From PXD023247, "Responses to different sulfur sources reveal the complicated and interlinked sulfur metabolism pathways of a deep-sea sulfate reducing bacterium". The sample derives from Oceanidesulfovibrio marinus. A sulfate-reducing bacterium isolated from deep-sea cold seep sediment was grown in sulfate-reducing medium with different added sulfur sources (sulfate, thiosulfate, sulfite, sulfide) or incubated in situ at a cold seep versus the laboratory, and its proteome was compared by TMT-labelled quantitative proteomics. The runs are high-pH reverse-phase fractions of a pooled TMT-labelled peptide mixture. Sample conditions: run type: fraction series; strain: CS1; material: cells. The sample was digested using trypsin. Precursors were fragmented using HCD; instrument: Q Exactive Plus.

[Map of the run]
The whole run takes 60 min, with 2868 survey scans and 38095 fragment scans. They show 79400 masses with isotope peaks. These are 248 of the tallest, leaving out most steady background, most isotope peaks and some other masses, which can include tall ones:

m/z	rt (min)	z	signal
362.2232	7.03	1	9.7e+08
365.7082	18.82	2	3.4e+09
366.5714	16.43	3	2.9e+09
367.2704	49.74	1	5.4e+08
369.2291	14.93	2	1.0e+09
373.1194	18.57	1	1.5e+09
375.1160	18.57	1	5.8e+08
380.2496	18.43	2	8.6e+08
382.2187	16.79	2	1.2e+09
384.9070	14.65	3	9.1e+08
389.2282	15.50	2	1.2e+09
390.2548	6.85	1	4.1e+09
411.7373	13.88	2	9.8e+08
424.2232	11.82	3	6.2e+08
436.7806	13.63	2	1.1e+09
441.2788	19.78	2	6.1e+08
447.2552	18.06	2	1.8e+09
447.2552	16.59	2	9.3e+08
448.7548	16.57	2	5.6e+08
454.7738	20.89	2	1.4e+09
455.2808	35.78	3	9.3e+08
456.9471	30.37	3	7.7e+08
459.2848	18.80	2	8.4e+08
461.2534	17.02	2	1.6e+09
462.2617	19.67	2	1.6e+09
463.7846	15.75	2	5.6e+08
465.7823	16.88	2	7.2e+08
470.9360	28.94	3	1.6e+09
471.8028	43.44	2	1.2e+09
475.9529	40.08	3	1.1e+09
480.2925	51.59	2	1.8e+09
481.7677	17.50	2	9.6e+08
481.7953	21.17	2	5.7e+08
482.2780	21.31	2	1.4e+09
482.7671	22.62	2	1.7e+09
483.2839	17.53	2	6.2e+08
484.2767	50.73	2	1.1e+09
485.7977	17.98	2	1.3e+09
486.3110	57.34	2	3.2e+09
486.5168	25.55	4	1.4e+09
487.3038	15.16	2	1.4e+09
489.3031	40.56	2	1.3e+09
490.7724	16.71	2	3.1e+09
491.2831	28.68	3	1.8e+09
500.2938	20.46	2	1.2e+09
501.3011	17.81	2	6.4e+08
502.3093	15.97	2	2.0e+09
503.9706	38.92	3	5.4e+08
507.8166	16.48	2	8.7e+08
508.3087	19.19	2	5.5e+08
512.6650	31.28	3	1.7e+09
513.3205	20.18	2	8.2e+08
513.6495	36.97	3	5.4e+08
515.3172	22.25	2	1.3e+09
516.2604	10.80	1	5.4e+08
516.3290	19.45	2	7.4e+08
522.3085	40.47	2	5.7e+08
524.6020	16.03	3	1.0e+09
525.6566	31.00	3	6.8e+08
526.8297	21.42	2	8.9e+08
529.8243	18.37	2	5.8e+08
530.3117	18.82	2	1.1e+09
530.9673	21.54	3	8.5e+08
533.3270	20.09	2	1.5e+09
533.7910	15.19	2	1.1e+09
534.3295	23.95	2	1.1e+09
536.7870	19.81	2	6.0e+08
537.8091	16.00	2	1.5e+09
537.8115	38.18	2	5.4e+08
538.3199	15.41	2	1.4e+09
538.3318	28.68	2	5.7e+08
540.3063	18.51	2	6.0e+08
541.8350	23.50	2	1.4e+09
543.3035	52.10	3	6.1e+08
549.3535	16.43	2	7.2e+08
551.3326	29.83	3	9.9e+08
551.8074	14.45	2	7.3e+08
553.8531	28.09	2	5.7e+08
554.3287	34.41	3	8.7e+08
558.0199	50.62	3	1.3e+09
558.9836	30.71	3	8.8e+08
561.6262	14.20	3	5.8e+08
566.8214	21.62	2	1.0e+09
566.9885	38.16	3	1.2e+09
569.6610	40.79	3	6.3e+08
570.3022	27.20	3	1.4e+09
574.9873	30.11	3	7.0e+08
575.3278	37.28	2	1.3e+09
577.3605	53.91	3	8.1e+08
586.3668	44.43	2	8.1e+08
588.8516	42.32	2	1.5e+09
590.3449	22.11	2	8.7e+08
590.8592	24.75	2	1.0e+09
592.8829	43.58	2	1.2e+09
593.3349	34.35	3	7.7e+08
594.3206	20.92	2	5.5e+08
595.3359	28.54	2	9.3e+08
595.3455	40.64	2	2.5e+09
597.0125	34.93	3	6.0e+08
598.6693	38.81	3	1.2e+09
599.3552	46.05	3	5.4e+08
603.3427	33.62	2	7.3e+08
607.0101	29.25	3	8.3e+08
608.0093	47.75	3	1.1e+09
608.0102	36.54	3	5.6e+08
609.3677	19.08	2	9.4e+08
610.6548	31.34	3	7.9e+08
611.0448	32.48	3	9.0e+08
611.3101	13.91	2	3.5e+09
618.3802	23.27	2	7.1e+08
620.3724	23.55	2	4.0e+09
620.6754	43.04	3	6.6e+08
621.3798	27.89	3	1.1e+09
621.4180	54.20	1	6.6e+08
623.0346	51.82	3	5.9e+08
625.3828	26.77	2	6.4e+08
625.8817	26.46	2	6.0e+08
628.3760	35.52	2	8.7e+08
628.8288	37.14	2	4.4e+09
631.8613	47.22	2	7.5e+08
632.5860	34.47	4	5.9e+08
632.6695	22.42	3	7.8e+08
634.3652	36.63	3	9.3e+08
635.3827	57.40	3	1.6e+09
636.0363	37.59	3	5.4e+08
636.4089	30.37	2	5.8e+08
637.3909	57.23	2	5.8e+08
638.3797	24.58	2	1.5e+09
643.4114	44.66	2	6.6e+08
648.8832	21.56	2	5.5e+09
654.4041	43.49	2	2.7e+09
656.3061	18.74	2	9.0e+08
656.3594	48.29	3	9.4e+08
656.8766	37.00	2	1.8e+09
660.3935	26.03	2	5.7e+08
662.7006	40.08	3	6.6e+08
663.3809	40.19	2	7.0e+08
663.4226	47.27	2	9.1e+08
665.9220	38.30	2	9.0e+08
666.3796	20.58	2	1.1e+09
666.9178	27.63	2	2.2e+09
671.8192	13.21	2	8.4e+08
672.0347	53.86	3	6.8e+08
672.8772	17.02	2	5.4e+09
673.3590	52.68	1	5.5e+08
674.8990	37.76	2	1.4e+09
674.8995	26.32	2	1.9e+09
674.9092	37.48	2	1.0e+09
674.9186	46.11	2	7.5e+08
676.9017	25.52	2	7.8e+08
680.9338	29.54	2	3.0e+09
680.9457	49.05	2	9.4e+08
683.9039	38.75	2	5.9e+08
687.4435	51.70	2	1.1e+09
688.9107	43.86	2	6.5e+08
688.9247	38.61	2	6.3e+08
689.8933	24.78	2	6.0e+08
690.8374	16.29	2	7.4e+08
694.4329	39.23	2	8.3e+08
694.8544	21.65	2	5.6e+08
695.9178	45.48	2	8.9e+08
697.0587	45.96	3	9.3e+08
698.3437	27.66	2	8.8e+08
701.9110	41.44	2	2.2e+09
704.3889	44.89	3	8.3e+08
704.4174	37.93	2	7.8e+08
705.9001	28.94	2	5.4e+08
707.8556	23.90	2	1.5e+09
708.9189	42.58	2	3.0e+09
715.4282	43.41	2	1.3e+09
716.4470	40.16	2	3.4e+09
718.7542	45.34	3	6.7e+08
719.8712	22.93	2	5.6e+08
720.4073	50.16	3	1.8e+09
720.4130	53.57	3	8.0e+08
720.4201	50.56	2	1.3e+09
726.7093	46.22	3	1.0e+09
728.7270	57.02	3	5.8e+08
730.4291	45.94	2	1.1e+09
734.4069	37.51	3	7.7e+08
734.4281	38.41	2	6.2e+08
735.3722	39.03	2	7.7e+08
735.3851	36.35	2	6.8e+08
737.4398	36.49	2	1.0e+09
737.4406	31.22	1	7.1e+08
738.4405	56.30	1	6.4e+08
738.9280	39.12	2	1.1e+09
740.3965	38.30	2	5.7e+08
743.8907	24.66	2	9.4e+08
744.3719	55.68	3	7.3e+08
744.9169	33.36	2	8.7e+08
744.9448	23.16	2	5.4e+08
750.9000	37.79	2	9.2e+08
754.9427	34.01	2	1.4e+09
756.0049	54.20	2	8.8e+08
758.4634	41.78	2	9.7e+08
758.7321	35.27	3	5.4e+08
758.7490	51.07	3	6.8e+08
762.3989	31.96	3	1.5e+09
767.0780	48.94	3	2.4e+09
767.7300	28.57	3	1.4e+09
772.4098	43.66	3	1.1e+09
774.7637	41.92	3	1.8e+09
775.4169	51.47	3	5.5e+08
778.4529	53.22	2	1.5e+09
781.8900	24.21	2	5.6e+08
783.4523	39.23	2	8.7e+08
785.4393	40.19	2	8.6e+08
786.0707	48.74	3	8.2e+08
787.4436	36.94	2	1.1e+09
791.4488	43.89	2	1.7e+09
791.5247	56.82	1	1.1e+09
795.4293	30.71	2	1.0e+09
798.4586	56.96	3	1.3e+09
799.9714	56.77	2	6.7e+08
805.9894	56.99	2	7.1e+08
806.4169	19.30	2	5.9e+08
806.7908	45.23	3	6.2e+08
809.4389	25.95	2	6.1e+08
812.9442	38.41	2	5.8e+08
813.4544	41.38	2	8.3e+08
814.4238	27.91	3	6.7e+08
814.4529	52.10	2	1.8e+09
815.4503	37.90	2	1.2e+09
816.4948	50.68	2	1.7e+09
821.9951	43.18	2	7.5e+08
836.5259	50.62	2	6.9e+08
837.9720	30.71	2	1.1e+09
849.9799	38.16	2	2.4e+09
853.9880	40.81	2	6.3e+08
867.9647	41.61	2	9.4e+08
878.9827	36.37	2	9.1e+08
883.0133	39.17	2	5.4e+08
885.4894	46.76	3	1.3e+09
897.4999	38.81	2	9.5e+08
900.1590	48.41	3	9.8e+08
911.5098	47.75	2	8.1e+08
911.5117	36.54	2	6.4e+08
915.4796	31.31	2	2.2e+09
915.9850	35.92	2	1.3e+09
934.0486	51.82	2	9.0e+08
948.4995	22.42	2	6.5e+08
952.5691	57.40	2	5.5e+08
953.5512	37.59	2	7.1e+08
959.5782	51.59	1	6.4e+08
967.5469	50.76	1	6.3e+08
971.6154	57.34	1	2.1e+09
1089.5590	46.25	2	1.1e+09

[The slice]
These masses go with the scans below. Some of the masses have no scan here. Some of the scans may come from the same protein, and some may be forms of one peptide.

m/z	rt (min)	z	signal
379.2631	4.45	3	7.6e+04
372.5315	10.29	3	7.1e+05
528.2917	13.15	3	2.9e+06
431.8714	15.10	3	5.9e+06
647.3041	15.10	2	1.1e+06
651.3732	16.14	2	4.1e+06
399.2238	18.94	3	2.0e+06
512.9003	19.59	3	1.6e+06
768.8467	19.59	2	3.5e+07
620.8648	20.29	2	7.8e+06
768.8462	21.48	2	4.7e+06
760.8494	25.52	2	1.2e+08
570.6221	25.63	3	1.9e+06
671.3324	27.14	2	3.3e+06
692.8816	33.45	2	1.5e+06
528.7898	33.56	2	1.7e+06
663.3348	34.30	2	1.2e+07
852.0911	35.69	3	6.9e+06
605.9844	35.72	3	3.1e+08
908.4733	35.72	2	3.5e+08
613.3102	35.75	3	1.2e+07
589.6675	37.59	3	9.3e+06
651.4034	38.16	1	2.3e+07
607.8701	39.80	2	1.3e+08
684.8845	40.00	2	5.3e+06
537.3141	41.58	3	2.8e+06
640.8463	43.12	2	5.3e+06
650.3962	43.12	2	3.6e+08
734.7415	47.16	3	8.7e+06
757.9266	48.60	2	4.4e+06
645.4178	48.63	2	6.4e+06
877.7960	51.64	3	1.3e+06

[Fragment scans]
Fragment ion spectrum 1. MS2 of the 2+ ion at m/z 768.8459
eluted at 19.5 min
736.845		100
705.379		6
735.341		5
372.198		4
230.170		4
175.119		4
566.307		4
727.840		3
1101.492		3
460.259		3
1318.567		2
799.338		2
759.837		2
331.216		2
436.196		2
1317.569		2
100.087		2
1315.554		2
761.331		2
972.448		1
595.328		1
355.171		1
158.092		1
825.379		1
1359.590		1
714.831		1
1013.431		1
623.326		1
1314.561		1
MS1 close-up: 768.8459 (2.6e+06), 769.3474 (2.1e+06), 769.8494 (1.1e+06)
What each peak is: 736.845 (p-CH4SO 2+), 735.341 (y7-CH4SO), 372.198 (y4-CH4SO), 230.170 (intact tag), 175.119 (y1), 1101.492 (b7), 460.259 (b2), 799.338 (y7), 759.837 (p-H2O 2+), 331.216 (b1), 436.196 (y4), 972.448 (b6), 595.328 (a3), 158.092 (y1-NH3), 825.379 (b5), 1013.431 (y9-CH4SO), 623.326 (b3)
Plausible peptides:
- [TMT6plex]-TEYDSFEGGM[Oxidation]R [0.90]
From: Deoxyguanosinetriphosphate triphosphohydrolase (E8L03_12505, A0ABX6NGE6)

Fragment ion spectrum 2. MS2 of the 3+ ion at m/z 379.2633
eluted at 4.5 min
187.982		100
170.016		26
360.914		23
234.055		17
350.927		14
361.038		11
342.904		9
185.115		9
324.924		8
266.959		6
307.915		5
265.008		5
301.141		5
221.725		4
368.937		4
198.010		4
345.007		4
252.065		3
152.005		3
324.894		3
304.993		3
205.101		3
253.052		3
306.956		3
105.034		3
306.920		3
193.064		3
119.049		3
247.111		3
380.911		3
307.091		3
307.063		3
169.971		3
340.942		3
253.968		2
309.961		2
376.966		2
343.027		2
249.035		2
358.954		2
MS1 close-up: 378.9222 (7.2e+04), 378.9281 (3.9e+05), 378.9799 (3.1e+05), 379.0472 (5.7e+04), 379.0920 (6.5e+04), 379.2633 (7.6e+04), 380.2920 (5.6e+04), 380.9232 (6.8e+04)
What each peak is: none
Plausible peptides: unknown

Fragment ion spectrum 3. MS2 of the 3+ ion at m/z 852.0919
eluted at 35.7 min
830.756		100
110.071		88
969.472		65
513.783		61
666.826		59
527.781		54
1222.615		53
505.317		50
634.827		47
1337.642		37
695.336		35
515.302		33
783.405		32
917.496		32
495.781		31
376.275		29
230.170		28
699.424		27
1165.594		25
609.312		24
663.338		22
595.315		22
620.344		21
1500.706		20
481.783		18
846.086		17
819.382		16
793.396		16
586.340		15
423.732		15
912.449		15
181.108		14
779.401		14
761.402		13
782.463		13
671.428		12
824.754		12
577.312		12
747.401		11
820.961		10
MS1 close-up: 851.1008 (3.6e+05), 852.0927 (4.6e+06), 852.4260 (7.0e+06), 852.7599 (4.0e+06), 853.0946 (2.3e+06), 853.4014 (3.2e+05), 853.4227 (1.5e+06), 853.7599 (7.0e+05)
What each peak is: 830.756 (p-CH4SO 3+), 110.071 (immonium H), 969.472 (y6), 666.826 (b10 2+), 527.781 (b8 2+), 1222.615 (y9), 505.317 (y2), 1337.642 (y10), 695.336 (b11 2+), 515.302 (b3), 783.405 (y4), 917.496 (b7), 376.275 (y1), 230.170 (intact tag), 699.424 (b5), 1165.594 (y8), 609.312 (b9 2+), 620.344 (y3), 1500.706 (y11), 846.086 (p-H2O 3+), 819.382 (y12 2+), 793.396 (b13 2+), 586.340 (b4), 912.449 (y5), 782.463 (b6-CH4SO), 671.428 (a5)
Plausible peptides:
- [TMT6plex]-GLDAIM[Oxidation]AHYDGPVGEYDEK[TMT6plex] [0.99]
From: Pyridoxamine 5'-phosphate oxidase family protein (E8L03_11725, A0ABX6NHM3)

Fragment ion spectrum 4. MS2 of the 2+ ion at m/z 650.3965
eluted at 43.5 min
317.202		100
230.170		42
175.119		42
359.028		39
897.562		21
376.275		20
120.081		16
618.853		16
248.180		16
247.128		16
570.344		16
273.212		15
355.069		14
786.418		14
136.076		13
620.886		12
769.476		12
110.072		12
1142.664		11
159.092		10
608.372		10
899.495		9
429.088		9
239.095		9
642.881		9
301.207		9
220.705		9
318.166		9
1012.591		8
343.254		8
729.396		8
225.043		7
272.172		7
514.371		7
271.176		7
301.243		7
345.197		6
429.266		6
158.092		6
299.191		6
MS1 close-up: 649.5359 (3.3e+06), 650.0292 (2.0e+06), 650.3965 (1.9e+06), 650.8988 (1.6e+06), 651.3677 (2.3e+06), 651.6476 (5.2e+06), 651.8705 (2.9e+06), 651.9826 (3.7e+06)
What each peak is: 230.170 (intact tag), 175.119 (y1), 273.212 (a1), 786.418 (b5), 899.495 (b6), 301.207 (b1), 1012.591 (b7), 514.371 (y4), 271.176 (y2-NH3), 429.266 (b2), 158.092 (y1-NH3)
Plausible peptides:
- [TMT6plex]-AQVEELLLR [0.99]
From: Pyridoxamine 5'-phosphate oxidase family protein (E8L03_11725, A0ABX6NHM3)

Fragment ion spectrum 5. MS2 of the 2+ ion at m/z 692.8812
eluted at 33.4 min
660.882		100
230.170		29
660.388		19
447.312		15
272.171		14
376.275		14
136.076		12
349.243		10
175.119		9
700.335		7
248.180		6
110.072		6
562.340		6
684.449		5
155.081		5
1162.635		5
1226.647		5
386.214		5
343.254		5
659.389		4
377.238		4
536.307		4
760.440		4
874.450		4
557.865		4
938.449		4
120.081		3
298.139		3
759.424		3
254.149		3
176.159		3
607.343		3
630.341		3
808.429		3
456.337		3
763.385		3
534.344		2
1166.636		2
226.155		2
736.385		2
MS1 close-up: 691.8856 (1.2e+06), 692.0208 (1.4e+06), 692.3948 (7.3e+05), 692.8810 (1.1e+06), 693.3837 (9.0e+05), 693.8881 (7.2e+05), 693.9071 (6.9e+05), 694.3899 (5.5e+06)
What each peak is: 660.882 (p-CH4SO 2+), 230.170 (intact tag), 447.312 (y2), 376.275 (y1), 349.243 (a1), 562.340 (y3), 377.238 (b1), 874.450 (b6-CH4SO), 938.449 (b6), 120.081 (immonium F), 759.424 (b5-CH4SO)
Plausible peptides:
- [TMT6plex]-FM[Oxidation]ALDDAK[TMT6plex] [0.99]
From: Adenylyl-sulfate reductase subunit alpha (DQK91_00230, A0A6P1ZPA3)

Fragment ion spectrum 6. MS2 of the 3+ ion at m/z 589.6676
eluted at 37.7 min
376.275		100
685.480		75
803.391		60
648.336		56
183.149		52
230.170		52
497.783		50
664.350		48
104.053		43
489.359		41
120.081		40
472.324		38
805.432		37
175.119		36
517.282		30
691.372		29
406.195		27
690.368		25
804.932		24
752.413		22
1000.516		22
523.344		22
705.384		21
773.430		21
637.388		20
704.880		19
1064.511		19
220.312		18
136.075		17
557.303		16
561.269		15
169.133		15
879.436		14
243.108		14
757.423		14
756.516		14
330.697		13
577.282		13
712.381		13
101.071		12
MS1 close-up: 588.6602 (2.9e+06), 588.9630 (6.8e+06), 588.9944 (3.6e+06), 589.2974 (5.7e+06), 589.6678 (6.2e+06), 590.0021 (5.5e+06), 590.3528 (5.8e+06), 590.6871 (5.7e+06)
What each peak is: 648.336 (b6 2+), 230.170 (intact tag), 497.783 (b4 2+), 472.324 (y4), 175.119 (y1), 752.413 (b8-H2O 2+), 705.384 (b7 2+ iso1), 773.430 (y6), 704.880 (b7 2+), 136.075 (immonium Y)
Plausible peptides:
- [TMT6plex]-EK[TMT6plex]YDWDLIAR [0.90]
From: Glycosyltransferase family 4 protein (E8L03_20225, A0ABX6NLK0)

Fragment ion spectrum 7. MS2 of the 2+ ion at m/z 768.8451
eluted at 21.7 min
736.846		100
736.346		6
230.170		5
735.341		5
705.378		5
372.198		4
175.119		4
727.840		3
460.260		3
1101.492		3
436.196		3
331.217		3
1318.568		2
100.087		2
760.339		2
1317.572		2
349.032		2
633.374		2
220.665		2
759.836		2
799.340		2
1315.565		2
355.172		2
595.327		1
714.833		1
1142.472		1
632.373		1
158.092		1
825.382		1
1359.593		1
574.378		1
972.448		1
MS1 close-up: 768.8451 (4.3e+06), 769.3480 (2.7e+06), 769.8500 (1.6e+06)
Same precursor as scan 1, but 2 min later. Recurring here: scan 1's b1, b2, b5, b6, b7, y1, y4 and y7.
What each peak is: 736.846 (p-CH4SO 2+), 230.170 (intact tag), 735.341 (y7-CH4SO), 372.198 (y4-CH4SO), 175.119 (y1), 460.260 (b2), 1101.492 (b7), 436.196 (y4), 331.217 (b1), 760.339 (p-H2O 2+ iso1), 759.836 (p-H2O 2+), 799.340 (y7), 595.327 (a3), 1142.472 (y10-CH4SO), 158.092 (y1-NH3), 825.382 (b5), 972.448 (b6)
Plausible peptides:
- [TMT6plex]-TEYDSFEGGM[Oxidation]R [0.90]
From: Deoxyguanosinetriphosphate triphosphohydrolase (E8L03_12505, A0ABX6NGE6)

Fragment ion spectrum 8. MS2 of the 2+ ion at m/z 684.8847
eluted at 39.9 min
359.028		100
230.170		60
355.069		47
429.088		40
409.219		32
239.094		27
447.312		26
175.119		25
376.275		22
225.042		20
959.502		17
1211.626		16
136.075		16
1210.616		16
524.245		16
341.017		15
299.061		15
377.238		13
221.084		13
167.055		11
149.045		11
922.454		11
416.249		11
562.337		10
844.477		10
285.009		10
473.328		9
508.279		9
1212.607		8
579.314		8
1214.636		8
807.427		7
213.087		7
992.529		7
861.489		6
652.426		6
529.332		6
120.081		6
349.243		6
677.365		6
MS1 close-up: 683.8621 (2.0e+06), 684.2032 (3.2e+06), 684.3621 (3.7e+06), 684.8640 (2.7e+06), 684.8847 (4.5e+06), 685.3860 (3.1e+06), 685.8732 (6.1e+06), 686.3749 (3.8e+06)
Against scan 5, this peptide measures about 15.99 Da lighter. Shared peaks include scan 5's b1, y1, y2 and y3. Moved by the same mass: that scan's b6 to 922.454.
What each peak is: 230.170 (intact tag), 447.312 (y2), 376.275 (y1), 377.238 (b1), 922.454 (b6), 562.337 (y3), 508.279 (b2), 579.314 (b3), 807.427 (b5), 992.529 (y7), 861.489 (y6), 120.081 (immonium F), 349.243 (a1), 677.365 (y4)
Plausible peptides:
- [TMT6plex]-FMALDDAK[TMT6plex] [0.99]
From: Adenylyl-sulfate reductase subunit alpha (DQK91_00230, A0A6P1ZPA3)

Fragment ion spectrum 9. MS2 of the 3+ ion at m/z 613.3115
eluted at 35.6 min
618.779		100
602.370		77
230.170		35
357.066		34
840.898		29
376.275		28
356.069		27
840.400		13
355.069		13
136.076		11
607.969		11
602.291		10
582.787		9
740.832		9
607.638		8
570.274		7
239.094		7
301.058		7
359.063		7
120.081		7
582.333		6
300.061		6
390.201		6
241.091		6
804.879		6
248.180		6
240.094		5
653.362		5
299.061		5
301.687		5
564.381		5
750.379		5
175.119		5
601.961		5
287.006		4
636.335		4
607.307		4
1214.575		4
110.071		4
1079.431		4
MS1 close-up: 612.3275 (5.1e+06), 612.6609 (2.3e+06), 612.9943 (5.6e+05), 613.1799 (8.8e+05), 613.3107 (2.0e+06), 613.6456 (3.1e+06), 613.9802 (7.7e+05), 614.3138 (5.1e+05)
What each peak is: 602.370 (y3), 230.170 (intact tag), 376.275 (y1), 136.076 (immonium Y), 607.969 (p-NH3 3+ iso1), 607.638 (p-NH3 3+), 120.081 (immonium F), 390.201 (b1), 301.687 (y3 2+), 750.379 (b4), 636.335 (b3), 607.307 (p-H2O 3+)
Plausible peptides:
- [TMT6plex]-C[Carbamidomethyl]FVNSVYDPEK[TMT6plex] and a sodium ion in place of a proton (+21.982 Da), position not fixed by the fragments [0.90]
From: Adenylyl-sulfate reductase subunit alpha (DQK91_00230, A0A6P1ZPA3)

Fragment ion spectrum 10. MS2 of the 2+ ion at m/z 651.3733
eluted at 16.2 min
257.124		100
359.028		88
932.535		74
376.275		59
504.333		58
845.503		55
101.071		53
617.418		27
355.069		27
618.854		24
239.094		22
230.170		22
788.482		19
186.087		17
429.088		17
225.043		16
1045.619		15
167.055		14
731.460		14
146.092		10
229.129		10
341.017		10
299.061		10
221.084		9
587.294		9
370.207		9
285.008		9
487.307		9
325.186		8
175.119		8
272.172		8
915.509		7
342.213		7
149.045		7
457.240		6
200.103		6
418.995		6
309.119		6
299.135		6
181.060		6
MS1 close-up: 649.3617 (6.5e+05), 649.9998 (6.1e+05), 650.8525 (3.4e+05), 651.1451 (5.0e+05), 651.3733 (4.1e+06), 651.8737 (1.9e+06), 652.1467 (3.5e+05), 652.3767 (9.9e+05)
What each peak is: 257.124 (b3), 932.535 (y7), 376.275 (y1), 504.333 (y2), 845.503 (y6), 101.071 (a2), 617.418 (y3), 230.170 (intact tag), 788.482 (y5), 186.087 (GQ internal), 1045.619 (y8), 731.460 (y4), 229.129 (a3), 370.207 (b4), 487.307 (y2-NH3), 915.509 (y7-NH3), 342.213 (a4), 457.240 (b5)
Plausible peptides:
- AGQLSGGNLQK[TMT6plex] [0.99]
From: ABC transporter ATP-binding protein (E8L03_08355, A0ABX6NEA7)

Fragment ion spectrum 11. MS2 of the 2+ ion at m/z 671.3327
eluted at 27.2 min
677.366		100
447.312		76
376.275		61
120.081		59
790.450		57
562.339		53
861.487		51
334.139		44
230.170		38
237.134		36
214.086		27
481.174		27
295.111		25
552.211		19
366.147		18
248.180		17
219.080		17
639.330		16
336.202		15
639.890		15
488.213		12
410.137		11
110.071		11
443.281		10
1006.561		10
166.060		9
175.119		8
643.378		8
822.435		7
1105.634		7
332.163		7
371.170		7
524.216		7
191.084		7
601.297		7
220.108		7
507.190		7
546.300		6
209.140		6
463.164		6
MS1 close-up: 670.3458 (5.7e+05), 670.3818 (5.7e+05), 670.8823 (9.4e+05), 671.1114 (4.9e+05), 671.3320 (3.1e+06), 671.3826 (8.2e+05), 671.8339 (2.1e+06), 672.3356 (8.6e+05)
Relative to scan 5, this peptide measures about 43.10 Da lighter. The peaks in common include that scan's y1, y2 and y3. Moved by the same mass: scan 5's b1 to 334.139 (b3 here).
What each peak is: 677.366 (y4), 447.312 (y2), 376.275 (y1), 120.081 (immonium F), 790.450 (y5), 562.339 (y3), 861.487 (y6), 334.139 (b3), 230.170 (intact tag), 481.174 (b4), 295.111 (FM[Oxidation] internal), 552.211 (b5), 366.147 (FM[Oxidation]A internal), 219.080 (M[Oxidation]A internal), 639.330 (p-CH4SO 2+), 488.213 (b5-CH4SO), 410.137 (DFM[Oxidation] internal), 332.163 (M[Oxidation]AL internal), 524.216 (a5), 191.084 (M[Oxidation]A-CO internal), 601.297 (b6-CH4SO), 463.164 (b4-H2O)
Plausible peptides:
- ADFM[Oxidation]ALDDAK[TMT6plex] [0.99]
From: Adenylyl-sulfate reductase subunit alpha (DQK91_00230, A0A6P1ZPA3)

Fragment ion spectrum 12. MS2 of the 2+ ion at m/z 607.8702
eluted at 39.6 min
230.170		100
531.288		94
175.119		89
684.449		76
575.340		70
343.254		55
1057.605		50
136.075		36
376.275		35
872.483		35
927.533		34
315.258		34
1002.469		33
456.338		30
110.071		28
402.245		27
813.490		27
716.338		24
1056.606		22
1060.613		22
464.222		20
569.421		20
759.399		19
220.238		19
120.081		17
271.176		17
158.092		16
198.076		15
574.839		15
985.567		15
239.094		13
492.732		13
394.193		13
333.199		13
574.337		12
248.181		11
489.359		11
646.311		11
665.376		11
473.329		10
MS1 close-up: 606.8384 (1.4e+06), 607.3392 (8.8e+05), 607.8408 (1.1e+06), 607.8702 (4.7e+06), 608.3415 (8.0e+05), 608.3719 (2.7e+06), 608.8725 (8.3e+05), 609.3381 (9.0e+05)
What each peak is: 230.170 (intact tag), 531.288 (y4), 175.119 (y1), 684.449 (b4), 343.254 (b1), 872.483 (y7), 927.533 (b6), 315.258 (a1), 456.338 (b2), 402.245 (y3), 813.490 (b5), 569.421 (b3), 759.399 (y6), 271.176 (y2-NH3), 158.092 (y1-NH3), 646.311 (y5)
Plausible peptides:
- [TMT6plex]-ILLDENLR [0.99]
From: PilZ domain-containing protein (DQK91_12065, A0A6P1ZFC4)

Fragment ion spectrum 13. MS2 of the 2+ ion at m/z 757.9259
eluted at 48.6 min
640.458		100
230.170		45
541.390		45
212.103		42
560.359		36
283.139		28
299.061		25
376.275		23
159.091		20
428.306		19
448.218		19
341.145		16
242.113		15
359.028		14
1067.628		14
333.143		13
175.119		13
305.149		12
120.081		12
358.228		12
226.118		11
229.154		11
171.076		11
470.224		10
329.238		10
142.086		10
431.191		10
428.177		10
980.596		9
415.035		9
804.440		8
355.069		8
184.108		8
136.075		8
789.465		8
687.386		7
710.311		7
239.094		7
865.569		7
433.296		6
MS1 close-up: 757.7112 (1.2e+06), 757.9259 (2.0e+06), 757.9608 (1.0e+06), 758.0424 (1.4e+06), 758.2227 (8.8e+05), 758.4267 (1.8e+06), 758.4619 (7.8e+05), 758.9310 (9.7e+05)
What each peak is: 640.458 (b4), 230.170 (intact tag), 541.390 (b3), 283.139 (PNA internal), 428.306 (b2), 448.218 (y4), 341.145 (PQD internal), 1067.628 (b8), 120.081 (immonium F), 329.238 (b1), 431.191 (y4-NH3), 428.177 (PQDS internal), 980.596 (b7), 865.569 (b6)
Plausible peptides:
- [TMT6plex]-VVIVPQDSPNAF [0.99]
From: Protease HtpX homolog (htpX, A0ABX6NEM3)

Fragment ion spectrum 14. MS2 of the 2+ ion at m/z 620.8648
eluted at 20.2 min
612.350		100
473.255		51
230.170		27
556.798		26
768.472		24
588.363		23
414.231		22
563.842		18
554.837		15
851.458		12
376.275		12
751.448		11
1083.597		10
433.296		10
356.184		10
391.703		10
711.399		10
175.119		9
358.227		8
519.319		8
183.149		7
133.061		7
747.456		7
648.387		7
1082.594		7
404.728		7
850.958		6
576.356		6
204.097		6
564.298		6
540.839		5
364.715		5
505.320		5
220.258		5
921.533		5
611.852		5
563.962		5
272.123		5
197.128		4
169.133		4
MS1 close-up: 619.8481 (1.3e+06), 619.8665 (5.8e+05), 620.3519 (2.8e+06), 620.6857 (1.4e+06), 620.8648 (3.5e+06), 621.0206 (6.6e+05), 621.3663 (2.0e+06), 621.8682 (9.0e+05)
What each peak is: 612.350 (p-NH3 2+), 473.255 (b2), 230.170 (intact tag), 768.472 (y7), 554.837 (b8 2+), 751.448 (y7-NH3), 711.399 (b4-NH3), 358.227 (b1), 519.319 (b7 2+), 133.061 (y1), 404.728 (b5-NH3 2+), 204.097 (y2), 364.715 (b4 2+), 921.533 (b6-NH3), 611.852 (p-H2O 2+)
Plausible peptides:
- [TMT6plex]-QDVRPIVAN [0.98]
From: Histidine kinase domain-containing protein (DQK91_01595, A0A6P1ZL21)

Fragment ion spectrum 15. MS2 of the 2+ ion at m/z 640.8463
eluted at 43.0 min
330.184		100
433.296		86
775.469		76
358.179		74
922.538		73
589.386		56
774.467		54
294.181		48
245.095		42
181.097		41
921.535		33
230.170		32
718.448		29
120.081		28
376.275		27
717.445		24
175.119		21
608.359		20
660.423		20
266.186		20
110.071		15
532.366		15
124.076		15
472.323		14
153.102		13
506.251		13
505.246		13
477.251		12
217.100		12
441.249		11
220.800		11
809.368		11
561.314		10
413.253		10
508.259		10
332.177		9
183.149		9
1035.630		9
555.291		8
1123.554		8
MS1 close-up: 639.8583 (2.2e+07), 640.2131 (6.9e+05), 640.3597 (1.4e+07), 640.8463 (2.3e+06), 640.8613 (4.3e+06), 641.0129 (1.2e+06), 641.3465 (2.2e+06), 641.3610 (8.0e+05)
What each peak is: 294.181 (y5 2+), 230.170 (intact tag), 175.119 (y1), 472.323 (y4), 809.368 (b4), 508.259 (b2)
Plausible peptides:
- [TMT6plex]-YDWDLIAR [0.90]
From: Glycosyltransferase family 4 protein (E8L03_20225, A0ABX6NLK0)

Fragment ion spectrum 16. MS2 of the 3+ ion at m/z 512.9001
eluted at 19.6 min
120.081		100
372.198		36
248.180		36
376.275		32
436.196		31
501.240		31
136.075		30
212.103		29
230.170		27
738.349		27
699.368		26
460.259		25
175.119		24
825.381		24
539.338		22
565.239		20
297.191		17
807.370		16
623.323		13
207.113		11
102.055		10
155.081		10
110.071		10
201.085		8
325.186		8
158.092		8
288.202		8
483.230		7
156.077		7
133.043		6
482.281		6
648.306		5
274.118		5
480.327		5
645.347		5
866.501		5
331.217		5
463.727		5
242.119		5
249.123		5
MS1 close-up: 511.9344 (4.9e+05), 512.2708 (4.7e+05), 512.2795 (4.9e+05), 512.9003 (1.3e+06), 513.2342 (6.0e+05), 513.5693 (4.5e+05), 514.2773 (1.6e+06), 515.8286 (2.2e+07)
The same neutral mass as scan 1, at another charge and at about the same time. Shared peaks include scan 1's b1, b2, b3, b5, y1 and y4.
What each peak is: 120.081 (immonium F), 372.198 (y4-CH4SO), 436.196 (y4), 501.240 (y5-CH4SO), 136.075 (immonium Y), 230.170 (intact tag), 738.349 (b4), 460.259 (b2), 175.119 (y1), 825.381 (b5), 565.239 (y5), 807.370 (b5-H2O), 623.323 (b3), 102.055 (immonium E), 158.092 (y1-NH3), 648.306 (y6-CH4SO), 274.118 (y5-H2O 2+), 331.217 (b1)
Plausible peptides:
- [TMT6plex]-TEYDSFEGGM[Oxidation]R [0.99]
From: Deoxyguanosinetriphosphate triphosphohydrolase (E8L03_12505, A0ABX6NGE6)

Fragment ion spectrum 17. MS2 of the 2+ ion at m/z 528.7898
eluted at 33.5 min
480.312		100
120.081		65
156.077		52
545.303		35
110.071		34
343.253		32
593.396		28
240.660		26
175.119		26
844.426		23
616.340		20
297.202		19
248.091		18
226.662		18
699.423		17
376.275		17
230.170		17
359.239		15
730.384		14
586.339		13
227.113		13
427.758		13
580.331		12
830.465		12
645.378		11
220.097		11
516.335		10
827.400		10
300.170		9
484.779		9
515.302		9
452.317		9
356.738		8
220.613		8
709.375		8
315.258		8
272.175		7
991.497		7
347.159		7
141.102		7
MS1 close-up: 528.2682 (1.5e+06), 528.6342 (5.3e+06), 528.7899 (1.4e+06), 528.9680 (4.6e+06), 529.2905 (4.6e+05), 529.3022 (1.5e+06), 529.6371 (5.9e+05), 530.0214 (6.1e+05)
Compared with scan 3, the neutral mass is about 1497.69 Da lighter. Shared peaks include scan 3's b3, b4 and b5.
What each peak is: 156.077 (y1), 110.071 (immonium H), 699.423 (b5), 230.170 (intact tag), 586.339 (b4), 227.113 (y2), 830.465 (b6), 515.302 (b3)
Plausible peptides:
- [TMT6plex]-GLDAIMAH [0.98]
From: Pyridoxamine 5'-phosphate oxidase family protein (E8L03_11725, A0ABX6NHM3)

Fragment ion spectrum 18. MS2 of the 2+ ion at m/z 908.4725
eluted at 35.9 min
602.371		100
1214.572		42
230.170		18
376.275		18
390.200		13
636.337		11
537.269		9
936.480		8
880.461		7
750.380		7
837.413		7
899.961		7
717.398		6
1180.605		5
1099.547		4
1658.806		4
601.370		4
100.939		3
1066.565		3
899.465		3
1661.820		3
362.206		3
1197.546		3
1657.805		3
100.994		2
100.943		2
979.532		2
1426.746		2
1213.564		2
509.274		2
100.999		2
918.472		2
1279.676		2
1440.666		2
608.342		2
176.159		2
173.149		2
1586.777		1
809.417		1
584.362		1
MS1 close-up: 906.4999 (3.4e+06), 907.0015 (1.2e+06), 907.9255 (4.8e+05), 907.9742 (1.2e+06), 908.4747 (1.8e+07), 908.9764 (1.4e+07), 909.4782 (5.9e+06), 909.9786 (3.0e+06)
Relative to scan 9, this peptide measures about 21.98 Da lighter. Shared peaks include that scan's b1, b3, b4, y1 and y3.
What each peak is: 602.371 (y3), 1214.572 (b8), 230.170 (intact tag), 376.275 (y1), 390.200 (b1), 636.337 (b3), 537.269 (b2), 936.480 (b6), 880.461 (y5), 750.380 (b4), 837.413 (b5), 899.961 (p-NH3 2+), 717.398 (y4), 1180.605 (y8), 1099.547 (b7), 1066.565 (y7), 899.465 (p-H2O 2+), 362.206 (a1), 1197.546 (b8-NH3), 979.532 (y6), 1426.746 (y10), 509.274 (a2), 918.472 (b6-H2O), 1279.676 (y9), 1440.666 (b10), 608.342 (a3), 809.417 (a5), 584.362 (y3-H2O)
Plausible peptides:
- [TMT6plex]-C[Carbamidomethyl]FVNSVYDPEK[TMT6plex] [0.99]
From: Adenylyl-sulfate reductase subunit alpha (DQK91_00230, A0A6P1ZPA3)

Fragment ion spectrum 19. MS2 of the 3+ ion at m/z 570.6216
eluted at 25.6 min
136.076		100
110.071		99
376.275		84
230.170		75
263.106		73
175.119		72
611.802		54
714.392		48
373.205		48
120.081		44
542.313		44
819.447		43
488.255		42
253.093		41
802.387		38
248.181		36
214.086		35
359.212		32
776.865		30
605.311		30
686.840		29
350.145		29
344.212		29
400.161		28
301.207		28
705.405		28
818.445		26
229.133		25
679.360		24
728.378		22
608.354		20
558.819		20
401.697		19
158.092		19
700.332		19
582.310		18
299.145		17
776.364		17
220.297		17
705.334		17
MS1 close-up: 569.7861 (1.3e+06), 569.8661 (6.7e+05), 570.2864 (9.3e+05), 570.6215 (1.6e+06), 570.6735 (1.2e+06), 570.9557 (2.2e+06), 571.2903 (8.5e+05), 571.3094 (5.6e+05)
What each peak is: 136.076 (immonium Y), 230.170 (intact tag), 175.119 (y1), 611.802 (y9 2+), 373.205 (b4 2+), 120.081 (immonium F), 488.255 (b2), 802.387 (y6), 359.212 (b1), 605.311 (b8 2+), 686.840 (b9 2+), 728.378 (b4-NH3), 401.697 (y6 2+), 158.092 (y1-NH3), 705.334 (y5)
Plausible peptides:
- [TMT6plex]-EETRYPGFYYR [0.99]
From: Adenylyl-sulfate reductase subunit alpha (DQK91_00230, A0A6P1ZPA3)

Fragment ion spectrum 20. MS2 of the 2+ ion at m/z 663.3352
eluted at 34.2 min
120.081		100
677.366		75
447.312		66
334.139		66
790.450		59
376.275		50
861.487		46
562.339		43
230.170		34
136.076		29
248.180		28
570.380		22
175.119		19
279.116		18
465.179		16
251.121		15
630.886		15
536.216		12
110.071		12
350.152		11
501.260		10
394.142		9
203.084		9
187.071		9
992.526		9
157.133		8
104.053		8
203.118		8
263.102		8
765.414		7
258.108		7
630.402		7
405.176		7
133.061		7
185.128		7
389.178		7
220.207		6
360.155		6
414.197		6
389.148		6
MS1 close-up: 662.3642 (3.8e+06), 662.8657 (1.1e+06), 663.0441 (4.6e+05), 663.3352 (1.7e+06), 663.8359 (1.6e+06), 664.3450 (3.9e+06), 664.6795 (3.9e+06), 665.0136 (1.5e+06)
Compared with scan 11, the neutral mass is about 16.00 Da lighter. Shared peaks include scan 11's b3, y1, y2, y3, y4, y5 and y6. Shifted by that mass: that scan's b4 to 465.179, b5 to 536.216.
What each peak is: 120.081 (immonium F), 677.366 (y4), 447.312 (y2), 334.139 (b3), 790.450 (y5), 376.275 (y1), 861.487 (y6), 562.339 (y3), 230.170 (intact tag), 279.116 (FM internal), 465.179 (b4), 251.121 (FM-CO internal), 536.216 (b5), 350.152 (FMA internal), 394.142 (DFM internal), 203.084 (MA internal), 187.071 (b2), 992.526 (y7), 157.133 (AL-CO internal), 104.053 (immonium M), 263.102 (DF internal), 185.128 (AL internal)
Plausible peptides:
- ADFMALDDAK[TMT6plex] [0.99]
From: Adenylyl-sulfate reductase subunit alpha (DQK91_00230, A0A6P1ZPA3)

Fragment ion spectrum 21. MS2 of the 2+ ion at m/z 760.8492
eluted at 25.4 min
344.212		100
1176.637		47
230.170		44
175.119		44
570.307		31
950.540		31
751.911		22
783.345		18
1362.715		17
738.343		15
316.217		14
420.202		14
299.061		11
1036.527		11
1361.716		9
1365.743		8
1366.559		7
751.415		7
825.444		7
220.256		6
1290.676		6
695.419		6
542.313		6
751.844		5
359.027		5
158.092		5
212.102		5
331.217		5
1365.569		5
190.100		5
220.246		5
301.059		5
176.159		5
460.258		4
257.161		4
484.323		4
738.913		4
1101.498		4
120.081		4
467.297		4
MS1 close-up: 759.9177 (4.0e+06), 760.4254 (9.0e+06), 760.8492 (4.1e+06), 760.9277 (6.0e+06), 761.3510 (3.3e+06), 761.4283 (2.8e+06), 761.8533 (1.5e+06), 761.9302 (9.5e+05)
Against scan 7, this peptide measures about 15.99 Da lighter. Recurring here: that scan's b1, b2, b7 and y1. Shifted by that mass: scan 7's y4 to 420.202, y7 to 783.345.
What each peak is: 230.170 (intact tag), 175.119 (y1), 783.345 (y7), 738.343 (b4), 420.202 (y4), 751.844 (p-H2O 2+), 158.092 (y1-NH3), 331.217 (b1), 460.258 (b2), 1101.498 (b7), 120.081 (immonium F)
Plausible peptides:
- [TMT6plex]-TEYDSFEGGMR [0.99]
From: Deoxyguanosinetriphosphate triphosphohydrolase (E8L03_12505, A0ABX6NGE6)
Further peaks fit a co-eluting peptide: [TMT6plex]-NPEPASPNPLVR [z=2] - 484.323 (y4), 570.307 (b3), 695.419 (y6), 950.540 (y9), 1036.527 (b8), 1176.637 (y11)

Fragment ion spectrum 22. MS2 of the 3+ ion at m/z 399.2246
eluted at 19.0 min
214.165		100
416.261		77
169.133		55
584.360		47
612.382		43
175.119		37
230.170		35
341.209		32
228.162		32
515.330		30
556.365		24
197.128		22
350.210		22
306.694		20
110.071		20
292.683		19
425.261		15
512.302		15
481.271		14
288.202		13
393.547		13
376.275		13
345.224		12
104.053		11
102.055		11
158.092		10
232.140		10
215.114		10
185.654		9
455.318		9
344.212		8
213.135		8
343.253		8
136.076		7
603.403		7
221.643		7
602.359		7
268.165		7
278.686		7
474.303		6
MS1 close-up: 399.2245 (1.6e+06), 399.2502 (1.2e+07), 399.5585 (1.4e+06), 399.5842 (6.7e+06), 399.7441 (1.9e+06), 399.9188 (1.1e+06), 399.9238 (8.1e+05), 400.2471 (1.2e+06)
What each peak is: 175.119 (y1), 230.170 (intact tag), 110.071 (immonium H), 425.261 (y3), 288.202 (y2), 393.547 (p-NH3 3+), 104.053 (immonium M), 158.092 (y1-NH3), 213.135 (y3 2+), 343.253 (b1)
Plausible peptides:
- [TMT6plex]-LHM[Dioxidation]QHIR [0.35]
From: Adenylyl-sulfate reductase subunit alpha (DQK91_00230, A0A6P1ZPA3), if the peptide is right

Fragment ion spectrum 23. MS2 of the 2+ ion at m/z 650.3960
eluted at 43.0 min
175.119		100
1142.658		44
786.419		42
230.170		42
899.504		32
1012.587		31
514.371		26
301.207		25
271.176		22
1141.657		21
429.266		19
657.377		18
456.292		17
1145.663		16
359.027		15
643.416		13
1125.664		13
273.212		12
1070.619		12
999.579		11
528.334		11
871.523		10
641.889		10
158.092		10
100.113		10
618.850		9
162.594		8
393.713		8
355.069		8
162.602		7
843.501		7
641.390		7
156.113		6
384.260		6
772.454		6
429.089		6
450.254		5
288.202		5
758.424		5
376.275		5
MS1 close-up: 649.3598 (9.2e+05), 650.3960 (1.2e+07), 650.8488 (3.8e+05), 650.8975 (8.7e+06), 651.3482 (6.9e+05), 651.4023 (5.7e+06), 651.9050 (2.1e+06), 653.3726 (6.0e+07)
Same precursor as scan 4. The peaks in common include scan 4's b1, b2, b5, b6, b7, y1 and y4.
What each peak is: 175.119 (y1), 786.419 (b5), 230.170 (intact tag), 899.504 (b6), 1012.587 (b7), 514.371 (y4), 301.207 (b1), 271.176 (y2-NH3), 429.266 (b2), 657.377 (b4), 643.416 (y5), 1125.664 (b8), 273.212 (a1), 999.579 (y8), 528.334 (b3), 871.523 (y7), 641.889 (p-H2O 2+ iso1), 158.092 (y1-NH3), 641.390 (p-H2O 2+), 384.260 (y3-NH3), 772.454 (y6), 288.202 (y2), 758.424 (a5)
Plausible peptides:
- [TMT6plex]-AQVEELLLR [0.99]
From: Pyridoxamine 5'-phosphate oxidase family protein (E8L03_11725, A0ABX6NHM3)

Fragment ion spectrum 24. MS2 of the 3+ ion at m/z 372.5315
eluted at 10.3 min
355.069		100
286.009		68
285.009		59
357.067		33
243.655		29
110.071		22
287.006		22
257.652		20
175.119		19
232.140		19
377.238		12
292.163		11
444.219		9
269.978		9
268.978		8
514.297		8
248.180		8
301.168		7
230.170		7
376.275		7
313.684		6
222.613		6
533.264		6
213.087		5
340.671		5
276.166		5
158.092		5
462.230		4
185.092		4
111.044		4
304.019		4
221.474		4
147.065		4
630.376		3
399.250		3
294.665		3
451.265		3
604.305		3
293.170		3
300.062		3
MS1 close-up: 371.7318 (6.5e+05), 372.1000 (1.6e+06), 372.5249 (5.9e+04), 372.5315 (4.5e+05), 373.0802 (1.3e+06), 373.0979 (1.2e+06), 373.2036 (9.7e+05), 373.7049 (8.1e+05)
What each peak is: 110.071 (immonium H), 257.652 (b2 2+), 175.119 (y1), 232.140 (y2), 377.238 (b1), 292.163 (b3-H2O 2+), 444.219 (y4), 514.297 (b2), 301.168 (b3 2+), 230.170 (intact tag), 222.613 (y4 2+), 158.092 (y1-NH3), 462.230 (b7-H2O 2+)
Plausible peptides:
- [TMT6plex]-FHSAPDGR [0.99]
From: Pyridoxamine 5'-phosphate oxidase family protein (E8L03_11725, A0ABX6NHM3)

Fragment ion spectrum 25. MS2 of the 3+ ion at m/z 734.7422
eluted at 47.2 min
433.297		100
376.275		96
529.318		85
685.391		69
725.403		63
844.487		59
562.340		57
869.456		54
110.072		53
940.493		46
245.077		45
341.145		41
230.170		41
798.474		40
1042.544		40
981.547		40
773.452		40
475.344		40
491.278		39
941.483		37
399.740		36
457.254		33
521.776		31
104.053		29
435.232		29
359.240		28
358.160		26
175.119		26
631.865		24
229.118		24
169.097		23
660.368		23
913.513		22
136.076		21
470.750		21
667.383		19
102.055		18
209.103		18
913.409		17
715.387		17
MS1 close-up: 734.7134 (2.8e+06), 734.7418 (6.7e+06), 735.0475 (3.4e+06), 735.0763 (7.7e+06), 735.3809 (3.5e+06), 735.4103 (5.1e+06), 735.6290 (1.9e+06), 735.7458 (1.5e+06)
What each peak is: 529.318 (b3), 844.487 (y8), 869.456 (b6), 110.072 (immonium H), 940.493 (b7), 341.145 (PQD internal), 230.170 (intact tag), 981.547 (y9), 773.452 (y7), 491.278 (y9 2+), 359.240 (y3), 175.119 (y1), 631.865 (y12 2+), 660.368 (y6), 667.383 (y13 2+), 102.055 (immonium E), 715.387 (b12 2+)
Plausible peptides:
- [TMT6plex]-EVAPQDAPALHAIVSDLAR [0.99]
From: Protease HtpX homolog (htpX, A0ABX6NEM3)

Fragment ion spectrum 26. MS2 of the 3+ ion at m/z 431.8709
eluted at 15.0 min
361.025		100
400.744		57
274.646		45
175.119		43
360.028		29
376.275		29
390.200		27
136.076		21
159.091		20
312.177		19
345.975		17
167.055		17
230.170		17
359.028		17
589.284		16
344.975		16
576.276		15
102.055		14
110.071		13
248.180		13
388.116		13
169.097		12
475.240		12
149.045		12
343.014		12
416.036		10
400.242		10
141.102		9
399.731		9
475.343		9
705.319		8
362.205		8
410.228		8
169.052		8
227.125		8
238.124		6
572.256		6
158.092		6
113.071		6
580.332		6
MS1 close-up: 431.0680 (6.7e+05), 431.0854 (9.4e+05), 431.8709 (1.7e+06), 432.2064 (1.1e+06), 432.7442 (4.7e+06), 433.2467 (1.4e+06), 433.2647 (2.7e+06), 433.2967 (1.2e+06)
What each peak is: 175.119 (y1), 390.200 (b1), 136.076 (immonium Y), 159.091 (immonium W), 312.177 (y2), 230.170 (intact tag), 589.284 (y4), 576.276 (b2), 102.055 (immonium E), 110.071 (immonium H), 475.240 (y3), 705.319 (b3), 362.205 (a1), 238.124 (y3 2+), 572.256 (y4-NH3), 158.092 (y1-NH3)
Plausible peptides:
- [TMT6plex]-C[Carbamidomethyl]WENYHR [0.99]
From: Adenylyl-sulfate reductase subunit alpha (DQK91_00230, A0A6P1ZPA3)

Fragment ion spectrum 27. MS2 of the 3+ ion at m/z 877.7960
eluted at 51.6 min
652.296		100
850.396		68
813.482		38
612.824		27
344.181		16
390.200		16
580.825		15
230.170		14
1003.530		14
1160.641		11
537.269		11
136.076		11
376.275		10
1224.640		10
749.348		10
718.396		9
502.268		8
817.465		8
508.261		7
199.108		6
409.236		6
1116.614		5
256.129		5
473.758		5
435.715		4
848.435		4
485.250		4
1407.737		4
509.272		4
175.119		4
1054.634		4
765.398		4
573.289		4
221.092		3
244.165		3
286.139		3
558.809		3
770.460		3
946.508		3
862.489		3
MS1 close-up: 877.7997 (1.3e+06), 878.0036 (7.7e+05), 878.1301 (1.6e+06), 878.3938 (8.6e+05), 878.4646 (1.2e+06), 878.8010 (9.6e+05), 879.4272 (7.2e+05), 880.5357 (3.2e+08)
What each peak is: 612.824 (y11 2+), 580.825 (y11-CH4SO 2+), 230.170 (intact tag), 1003.530 (b7), 1160.641 (y11-CH4SO), 136.076 (immonium Y), 1224.640 (y11), 718.396 (b4), 817.465 (b5), 508.261 (b2), 1116.614 (b8), 1407.737 (b11), 175.119 (y1), 286.139 (VEG internal), 946.508 (b6)
Plausible peptides:
- [TMT6plex]-YDPLVEGIYGAPPENM[Oxidation]PLLAAR [0.90]
From: Uncharacterized protein (E8L03_14675, A0ABX6NHJ4)

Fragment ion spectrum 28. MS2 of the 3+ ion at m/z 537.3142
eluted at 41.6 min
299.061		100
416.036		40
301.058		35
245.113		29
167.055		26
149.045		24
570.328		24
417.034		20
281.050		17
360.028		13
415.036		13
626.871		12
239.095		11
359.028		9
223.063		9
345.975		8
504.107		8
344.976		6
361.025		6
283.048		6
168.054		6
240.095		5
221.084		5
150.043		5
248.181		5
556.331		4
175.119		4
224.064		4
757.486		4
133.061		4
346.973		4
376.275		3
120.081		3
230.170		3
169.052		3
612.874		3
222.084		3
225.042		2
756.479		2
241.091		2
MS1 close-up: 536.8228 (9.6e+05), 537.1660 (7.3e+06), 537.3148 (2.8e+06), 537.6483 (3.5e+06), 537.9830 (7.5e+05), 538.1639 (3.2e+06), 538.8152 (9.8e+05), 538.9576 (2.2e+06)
What each peak is: 245.113 (y2), 570.328 (b5 2+), 626.871 (b6 2+), 230.170 (intact tag)
Plausible peptides:
- [TMT6plex]-K[TMT6plex]PYYQ[Deamidated]IIPE [0.30]
From: Adenylyl-sulfate reductase subunit alpha (DQK91_00230, A0A6P1ZPA3), if the peptide is right

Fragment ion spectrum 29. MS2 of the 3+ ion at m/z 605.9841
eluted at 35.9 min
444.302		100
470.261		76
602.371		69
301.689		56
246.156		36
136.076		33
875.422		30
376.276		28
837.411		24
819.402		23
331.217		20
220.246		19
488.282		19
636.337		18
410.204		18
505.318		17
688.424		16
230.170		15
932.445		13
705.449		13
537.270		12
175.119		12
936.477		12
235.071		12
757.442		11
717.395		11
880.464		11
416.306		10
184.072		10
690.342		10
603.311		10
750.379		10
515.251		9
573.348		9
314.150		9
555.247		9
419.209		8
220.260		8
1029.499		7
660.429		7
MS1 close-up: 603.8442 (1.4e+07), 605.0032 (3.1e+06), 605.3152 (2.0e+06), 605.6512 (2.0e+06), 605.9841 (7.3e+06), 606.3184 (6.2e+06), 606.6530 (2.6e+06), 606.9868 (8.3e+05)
The same neutral mass as scan 18, in a different charge state and at about the same time. The peaks in common include that scan's b3, b4, b5, b6, y1, y3, y4 and y5.
What each peak is: 602.371 (y3), 301.689 (y3 2+), 136.076 (immonium Y), 376.276 (y1), 837.411 (b5), 819.402 (b5-H2O), 636.337 (b3), 505.318 (y2), 230.170 (intact tag), 537.270 (b2), 936.477 (b6), 717.395 (y4), 880.464 (y5), 750.379 (b4)
Plausible peptides:
- [TMT6plex]-C[Carbamidomethyl]FVNSVYDPEK[TMT6plex] [0.99]
From: Adenylyl-sulfate reductase subunit alpha (DQK91_00230, A0A6P1ZPA3)

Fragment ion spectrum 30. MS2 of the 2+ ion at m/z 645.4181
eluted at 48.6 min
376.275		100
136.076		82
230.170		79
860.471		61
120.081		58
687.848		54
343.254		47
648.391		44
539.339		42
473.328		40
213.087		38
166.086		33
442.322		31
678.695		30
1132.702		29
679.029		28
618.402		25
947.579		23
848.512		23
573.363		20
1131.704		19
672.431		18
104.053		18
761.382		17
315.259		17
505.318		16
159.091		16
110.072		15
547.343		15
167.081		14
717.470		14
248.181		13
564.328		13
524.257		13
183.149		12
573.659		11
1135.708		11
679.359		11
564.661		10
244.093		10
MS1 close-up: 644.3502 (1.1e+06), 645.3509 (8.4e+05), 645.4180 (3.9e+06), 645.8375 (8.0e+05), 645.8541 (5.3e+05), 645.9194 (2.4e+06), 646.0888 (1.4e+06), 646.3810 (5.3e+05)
What each peak is: 376.275 (y1), 230.170 (intact tag), 343.254 (b1), 442.322 (b2), 618.402 (y3), 947.579 (y6), 848.512 (y5), 573.363 (b3), 672.431 (b4), 104.053 (immonium M), 315.259 (a1), 505.318 (y2), 717.470 (y4)
Plausible peptides:
- [TMT6plex]-LVMVLEK[TMT6plex] [0.99]
From: Histidine kinase domain-containing protein (DQK91_01595, A0A6P1ZL21)

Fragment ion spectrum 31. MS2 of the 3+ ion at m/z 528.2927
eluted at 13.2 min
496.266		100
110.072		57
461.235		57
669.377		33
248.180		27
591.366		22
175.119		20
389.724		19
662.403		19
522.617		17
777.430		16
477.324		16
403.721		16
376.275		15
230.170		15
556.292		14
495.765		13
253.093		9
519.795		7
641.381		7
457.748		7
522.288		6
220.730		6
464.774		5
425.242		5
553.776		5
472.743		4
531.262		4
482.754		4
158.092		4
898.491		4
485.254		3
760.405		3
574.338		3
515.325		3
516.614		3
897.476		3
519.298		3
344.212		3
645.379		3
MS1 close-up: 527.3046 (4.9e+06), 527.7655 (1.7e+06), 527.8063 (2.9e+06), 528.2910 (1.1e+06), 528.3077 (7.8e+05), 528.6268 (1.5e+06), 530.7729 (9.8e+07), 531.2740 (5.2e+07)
What each peak is: 110.072 (immonium H), 461.235 (b7 2+), 669.377 (b5), 591.366 (y3), 662.403 (y4), 522.617 (p-NH3 3+), 777.430 (y5), 477.324 (y2), 403.721 (b6 2+), 376.275 (y1), 230.170 (intact tag), 556.292 (b4), 253.093 (HD internal), 641.381 (a5), 457.748 (y6 2+), 522.288 (p-H2O 3+), 553.776 (b9 2+), 485.254 (b3), 760.405 (y5-NH3), 574.338 (y3-NH3), 645.379 (y4-NH3)
Plausible peptides:
- [TMT6plex]-AN[Ammonia-loss]SALHDANTK[TMT6plex] [0.70]
From: Nucleoside triphosphate pyrophosphohydrolase (mazG, A0ABX6NDI4), if the peptide is right

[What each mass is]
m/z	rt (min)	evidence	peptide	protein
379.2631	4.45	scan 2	unlabelled	-
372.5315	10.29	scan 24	[TMT6plex]-FHSAPDGR	Pyridoxamine 5'-phosphate oxidase family protein (A0ABX6NHM3)
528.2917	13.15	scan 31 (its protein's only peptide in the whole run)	[TMT6plex]-AN[Ammonia-loss]SALHDANTK[TMT6plex] (uncertain)	mazG, if the peptide is right (rests on one peptide)
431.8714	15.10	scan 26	[TMT6plex]-C[Carbamidomethyl]WENYHR	Adenylyl-sulfate reductase subunit alpha (A0A6P1ZPA3)
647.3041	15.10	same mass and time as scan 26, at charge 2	[TMT6plex]-C[Carbamidomethyl]WENYHR	Adenylyl-sulfate reductase subunit alpha (A0A6P1ZPA3)
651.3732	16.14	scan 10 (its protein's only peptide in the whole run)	AGQLSGGNLQK[TMT6plex]	ABC transporter ATP-binding protein (A0ABX6NEA7) (rests on one peptide)
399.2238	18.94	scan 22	[TMT6plex]-LHM[Dioxidation]QHIR (only a guess)	Adenylyl-sulfate reductase subunit alpha (A0A6P1ZPA3), if the peptide is right
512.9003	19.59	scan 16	[TMT6plex]-TEYDSFEGGM[Oxidation]R	Deoxyguanosinetriphosphate triphosphohydrolase (A0ABX6NGE6)
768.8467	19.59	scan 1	[TMT6plex]-TEYDSFEGGM[Oxidation]R	Deoxyguanosinetriphosphate triphosphohydrolase (A0ABX6NGE6)
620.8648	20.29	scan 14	[TMT6plex]-QDVRPIVAN	Histidine kinase domain-containing protein (A0A6P1ZL21)
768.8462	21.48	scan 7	[TMT6plex]-TEYDSFEGGM[Oxidation]R	Deoxyguanosinetriphosphate triphosphohydrolase (A0ABX6NGE6)
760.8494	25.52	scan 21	[TMT6plex]-TEYDSFEGGMR	Deoxyguanosinetriphosphate triphosphohydrolase (A0ABX6NGE6)
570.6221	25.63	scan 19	[TMT6plex]-EETRYPGFYYR	Adenylyl-sulfate reductase subunit alpha (A0A6P1ZPA3)
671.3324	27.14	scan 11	ADFM[Oxidation]ALDDAK[TMT6plex]	Adenylyl-sulfate reductase subunit alpha (A0A6P1ZPA3)
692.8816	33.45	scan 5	[TMT6plex]-FM[Oxidation]ALDDAK[TMT6plex]	Adenylyl-sulfate reductase subunit alpha (A0A6P1ZPA3)
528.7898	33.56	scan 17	[TMT6plex]-GLDAIMAH	Pyridoxamine 5'-phosphate oxidase family protein (A0ABX6NHM3)
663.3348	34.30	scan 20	ADFMALDDAK[TMT6plex]	Adenylyl-sulfate reductase subunit alpha (A0A6P1ZPA3)
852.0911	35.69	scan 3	[TMT6plex]-GLDAIM[Oxidation]AHYDGPVGEYDEK[TMT6plex]	Pyridoxamine 5'-phosphate oxidase family protein (A0ABX6NHM3)
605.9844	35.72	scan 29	[TMT6plex]-C[Carbamidomethyl]FVNSVYDPEK[TMT6plex]	Adenylyl-sulfate reductase subunit alpha (A0A6P1ZPA3)
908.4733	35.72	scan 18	[TMT6plex]-C[Carbamidomethyl]FVNSVYDPEK[TMT6plex]	Adenylyl-sulfate reductase subunit alpha (A0A6P1ZPA3)
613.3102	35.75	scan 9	[TMT6plex]-C[Carbamidomethyl]FVNSVYDPEK[TMT6plex] with a sodium ion in place of a proton (+21.982 Da); the site is not settled	Adenylyl-sulfate reductase subunit alpha (A0A6P1ZPA3)
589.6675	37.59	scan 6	[TMT6plex]-EK[TMT6plex]YDWDLIAR	Glycosyltransferase family 4 protein (A0ABX6NLK0)
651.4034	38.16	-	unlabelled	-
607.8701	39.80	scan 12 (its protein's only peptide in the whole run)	[TMT6plex]-ILLDENLR	PilZ domain-containing protein (A0A6P1ZFC4) (rests on one peptide)
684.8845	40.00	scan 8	[TMT6plex]-FMALDDAK[TMT6plex]	Adenylyl-sulfate reductase subunit alpha (A0A6P1ZPA3)
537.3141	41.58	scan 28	[TMT6plex]-K[TMT6plex]PYYQ[Deamidated]IIPE (only a guess)	Adenylyl-sulfate reductase subunit alpha (A0A6P1ZPA3), if the peptide is right
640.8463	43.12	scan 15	[TMT6plex]-YDWDLIAR	Glycosyltransferase family 4 protein (A0ABX6NLK0)
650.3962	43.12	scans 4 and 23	[TMT6plex]-AQVEELLLR	Pyridoxamine 5'-phosphate oxidase family protein (A0ABX6NHM3)
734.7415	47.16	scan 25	[TMT6plex]-EVAPQDAPALHAIVSDLAR	htpX
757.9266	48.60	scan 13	[TMT6plex]-VVIVPQDSPNAF	htpX
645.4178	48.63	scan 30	[TMT6plex]-LVMVLEK[TMT6plex]	Histidine kinase domain-containing protein (A0A6P1ZL21)
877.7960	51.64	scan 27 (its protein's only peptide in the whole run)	[TMT6plex]-YDPLVEGIYGAPPENM[Oxidation]PLLAAR	Uncharacterized protein (A0ABX6NHJ4) (rests on one peptide)

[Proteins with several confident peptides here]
- Scans 3, 4, 17, 23 and 24: 4 peptides of Pyridoxamine 5'-phosphate oxidase family protein (E8L03_11725, A0ABX6NHM3). These scans cover residues 14-22, 52-59 and 114-132 of its 159 residues.
- Scans 5, 8, 9, 11, 18, 19, 20, 26 and 29: 5 peptides of Adenylyl-sulfate reductase subunit alpha (DQK91_00230, A0A6P1ZPA3). These scans cover residues 594-600, 615-635 and 638-648 of its 664 residues. Scans 22 and 28 may belong here too.
- Scans 6 and 15: 2 peptides of Glycosyltransferase family 4 protein (E8L03_20225, A0ABX6NLK0). These scans cover residues 344-353 of its 365 residues.
- Scans 13 and 25: 2 peptides of Protease HtpX homolog (htpX, A0ABX6NEM3). These scans cover residues 61-79 and 88-99 of its 285 residues.
- Scans 14 and 30: 2 peptides of Histidine kinase domain-containing protein (DQK91_01595, A0A6P1ZL21). These scans cover residues 178-193 of its 356 residues.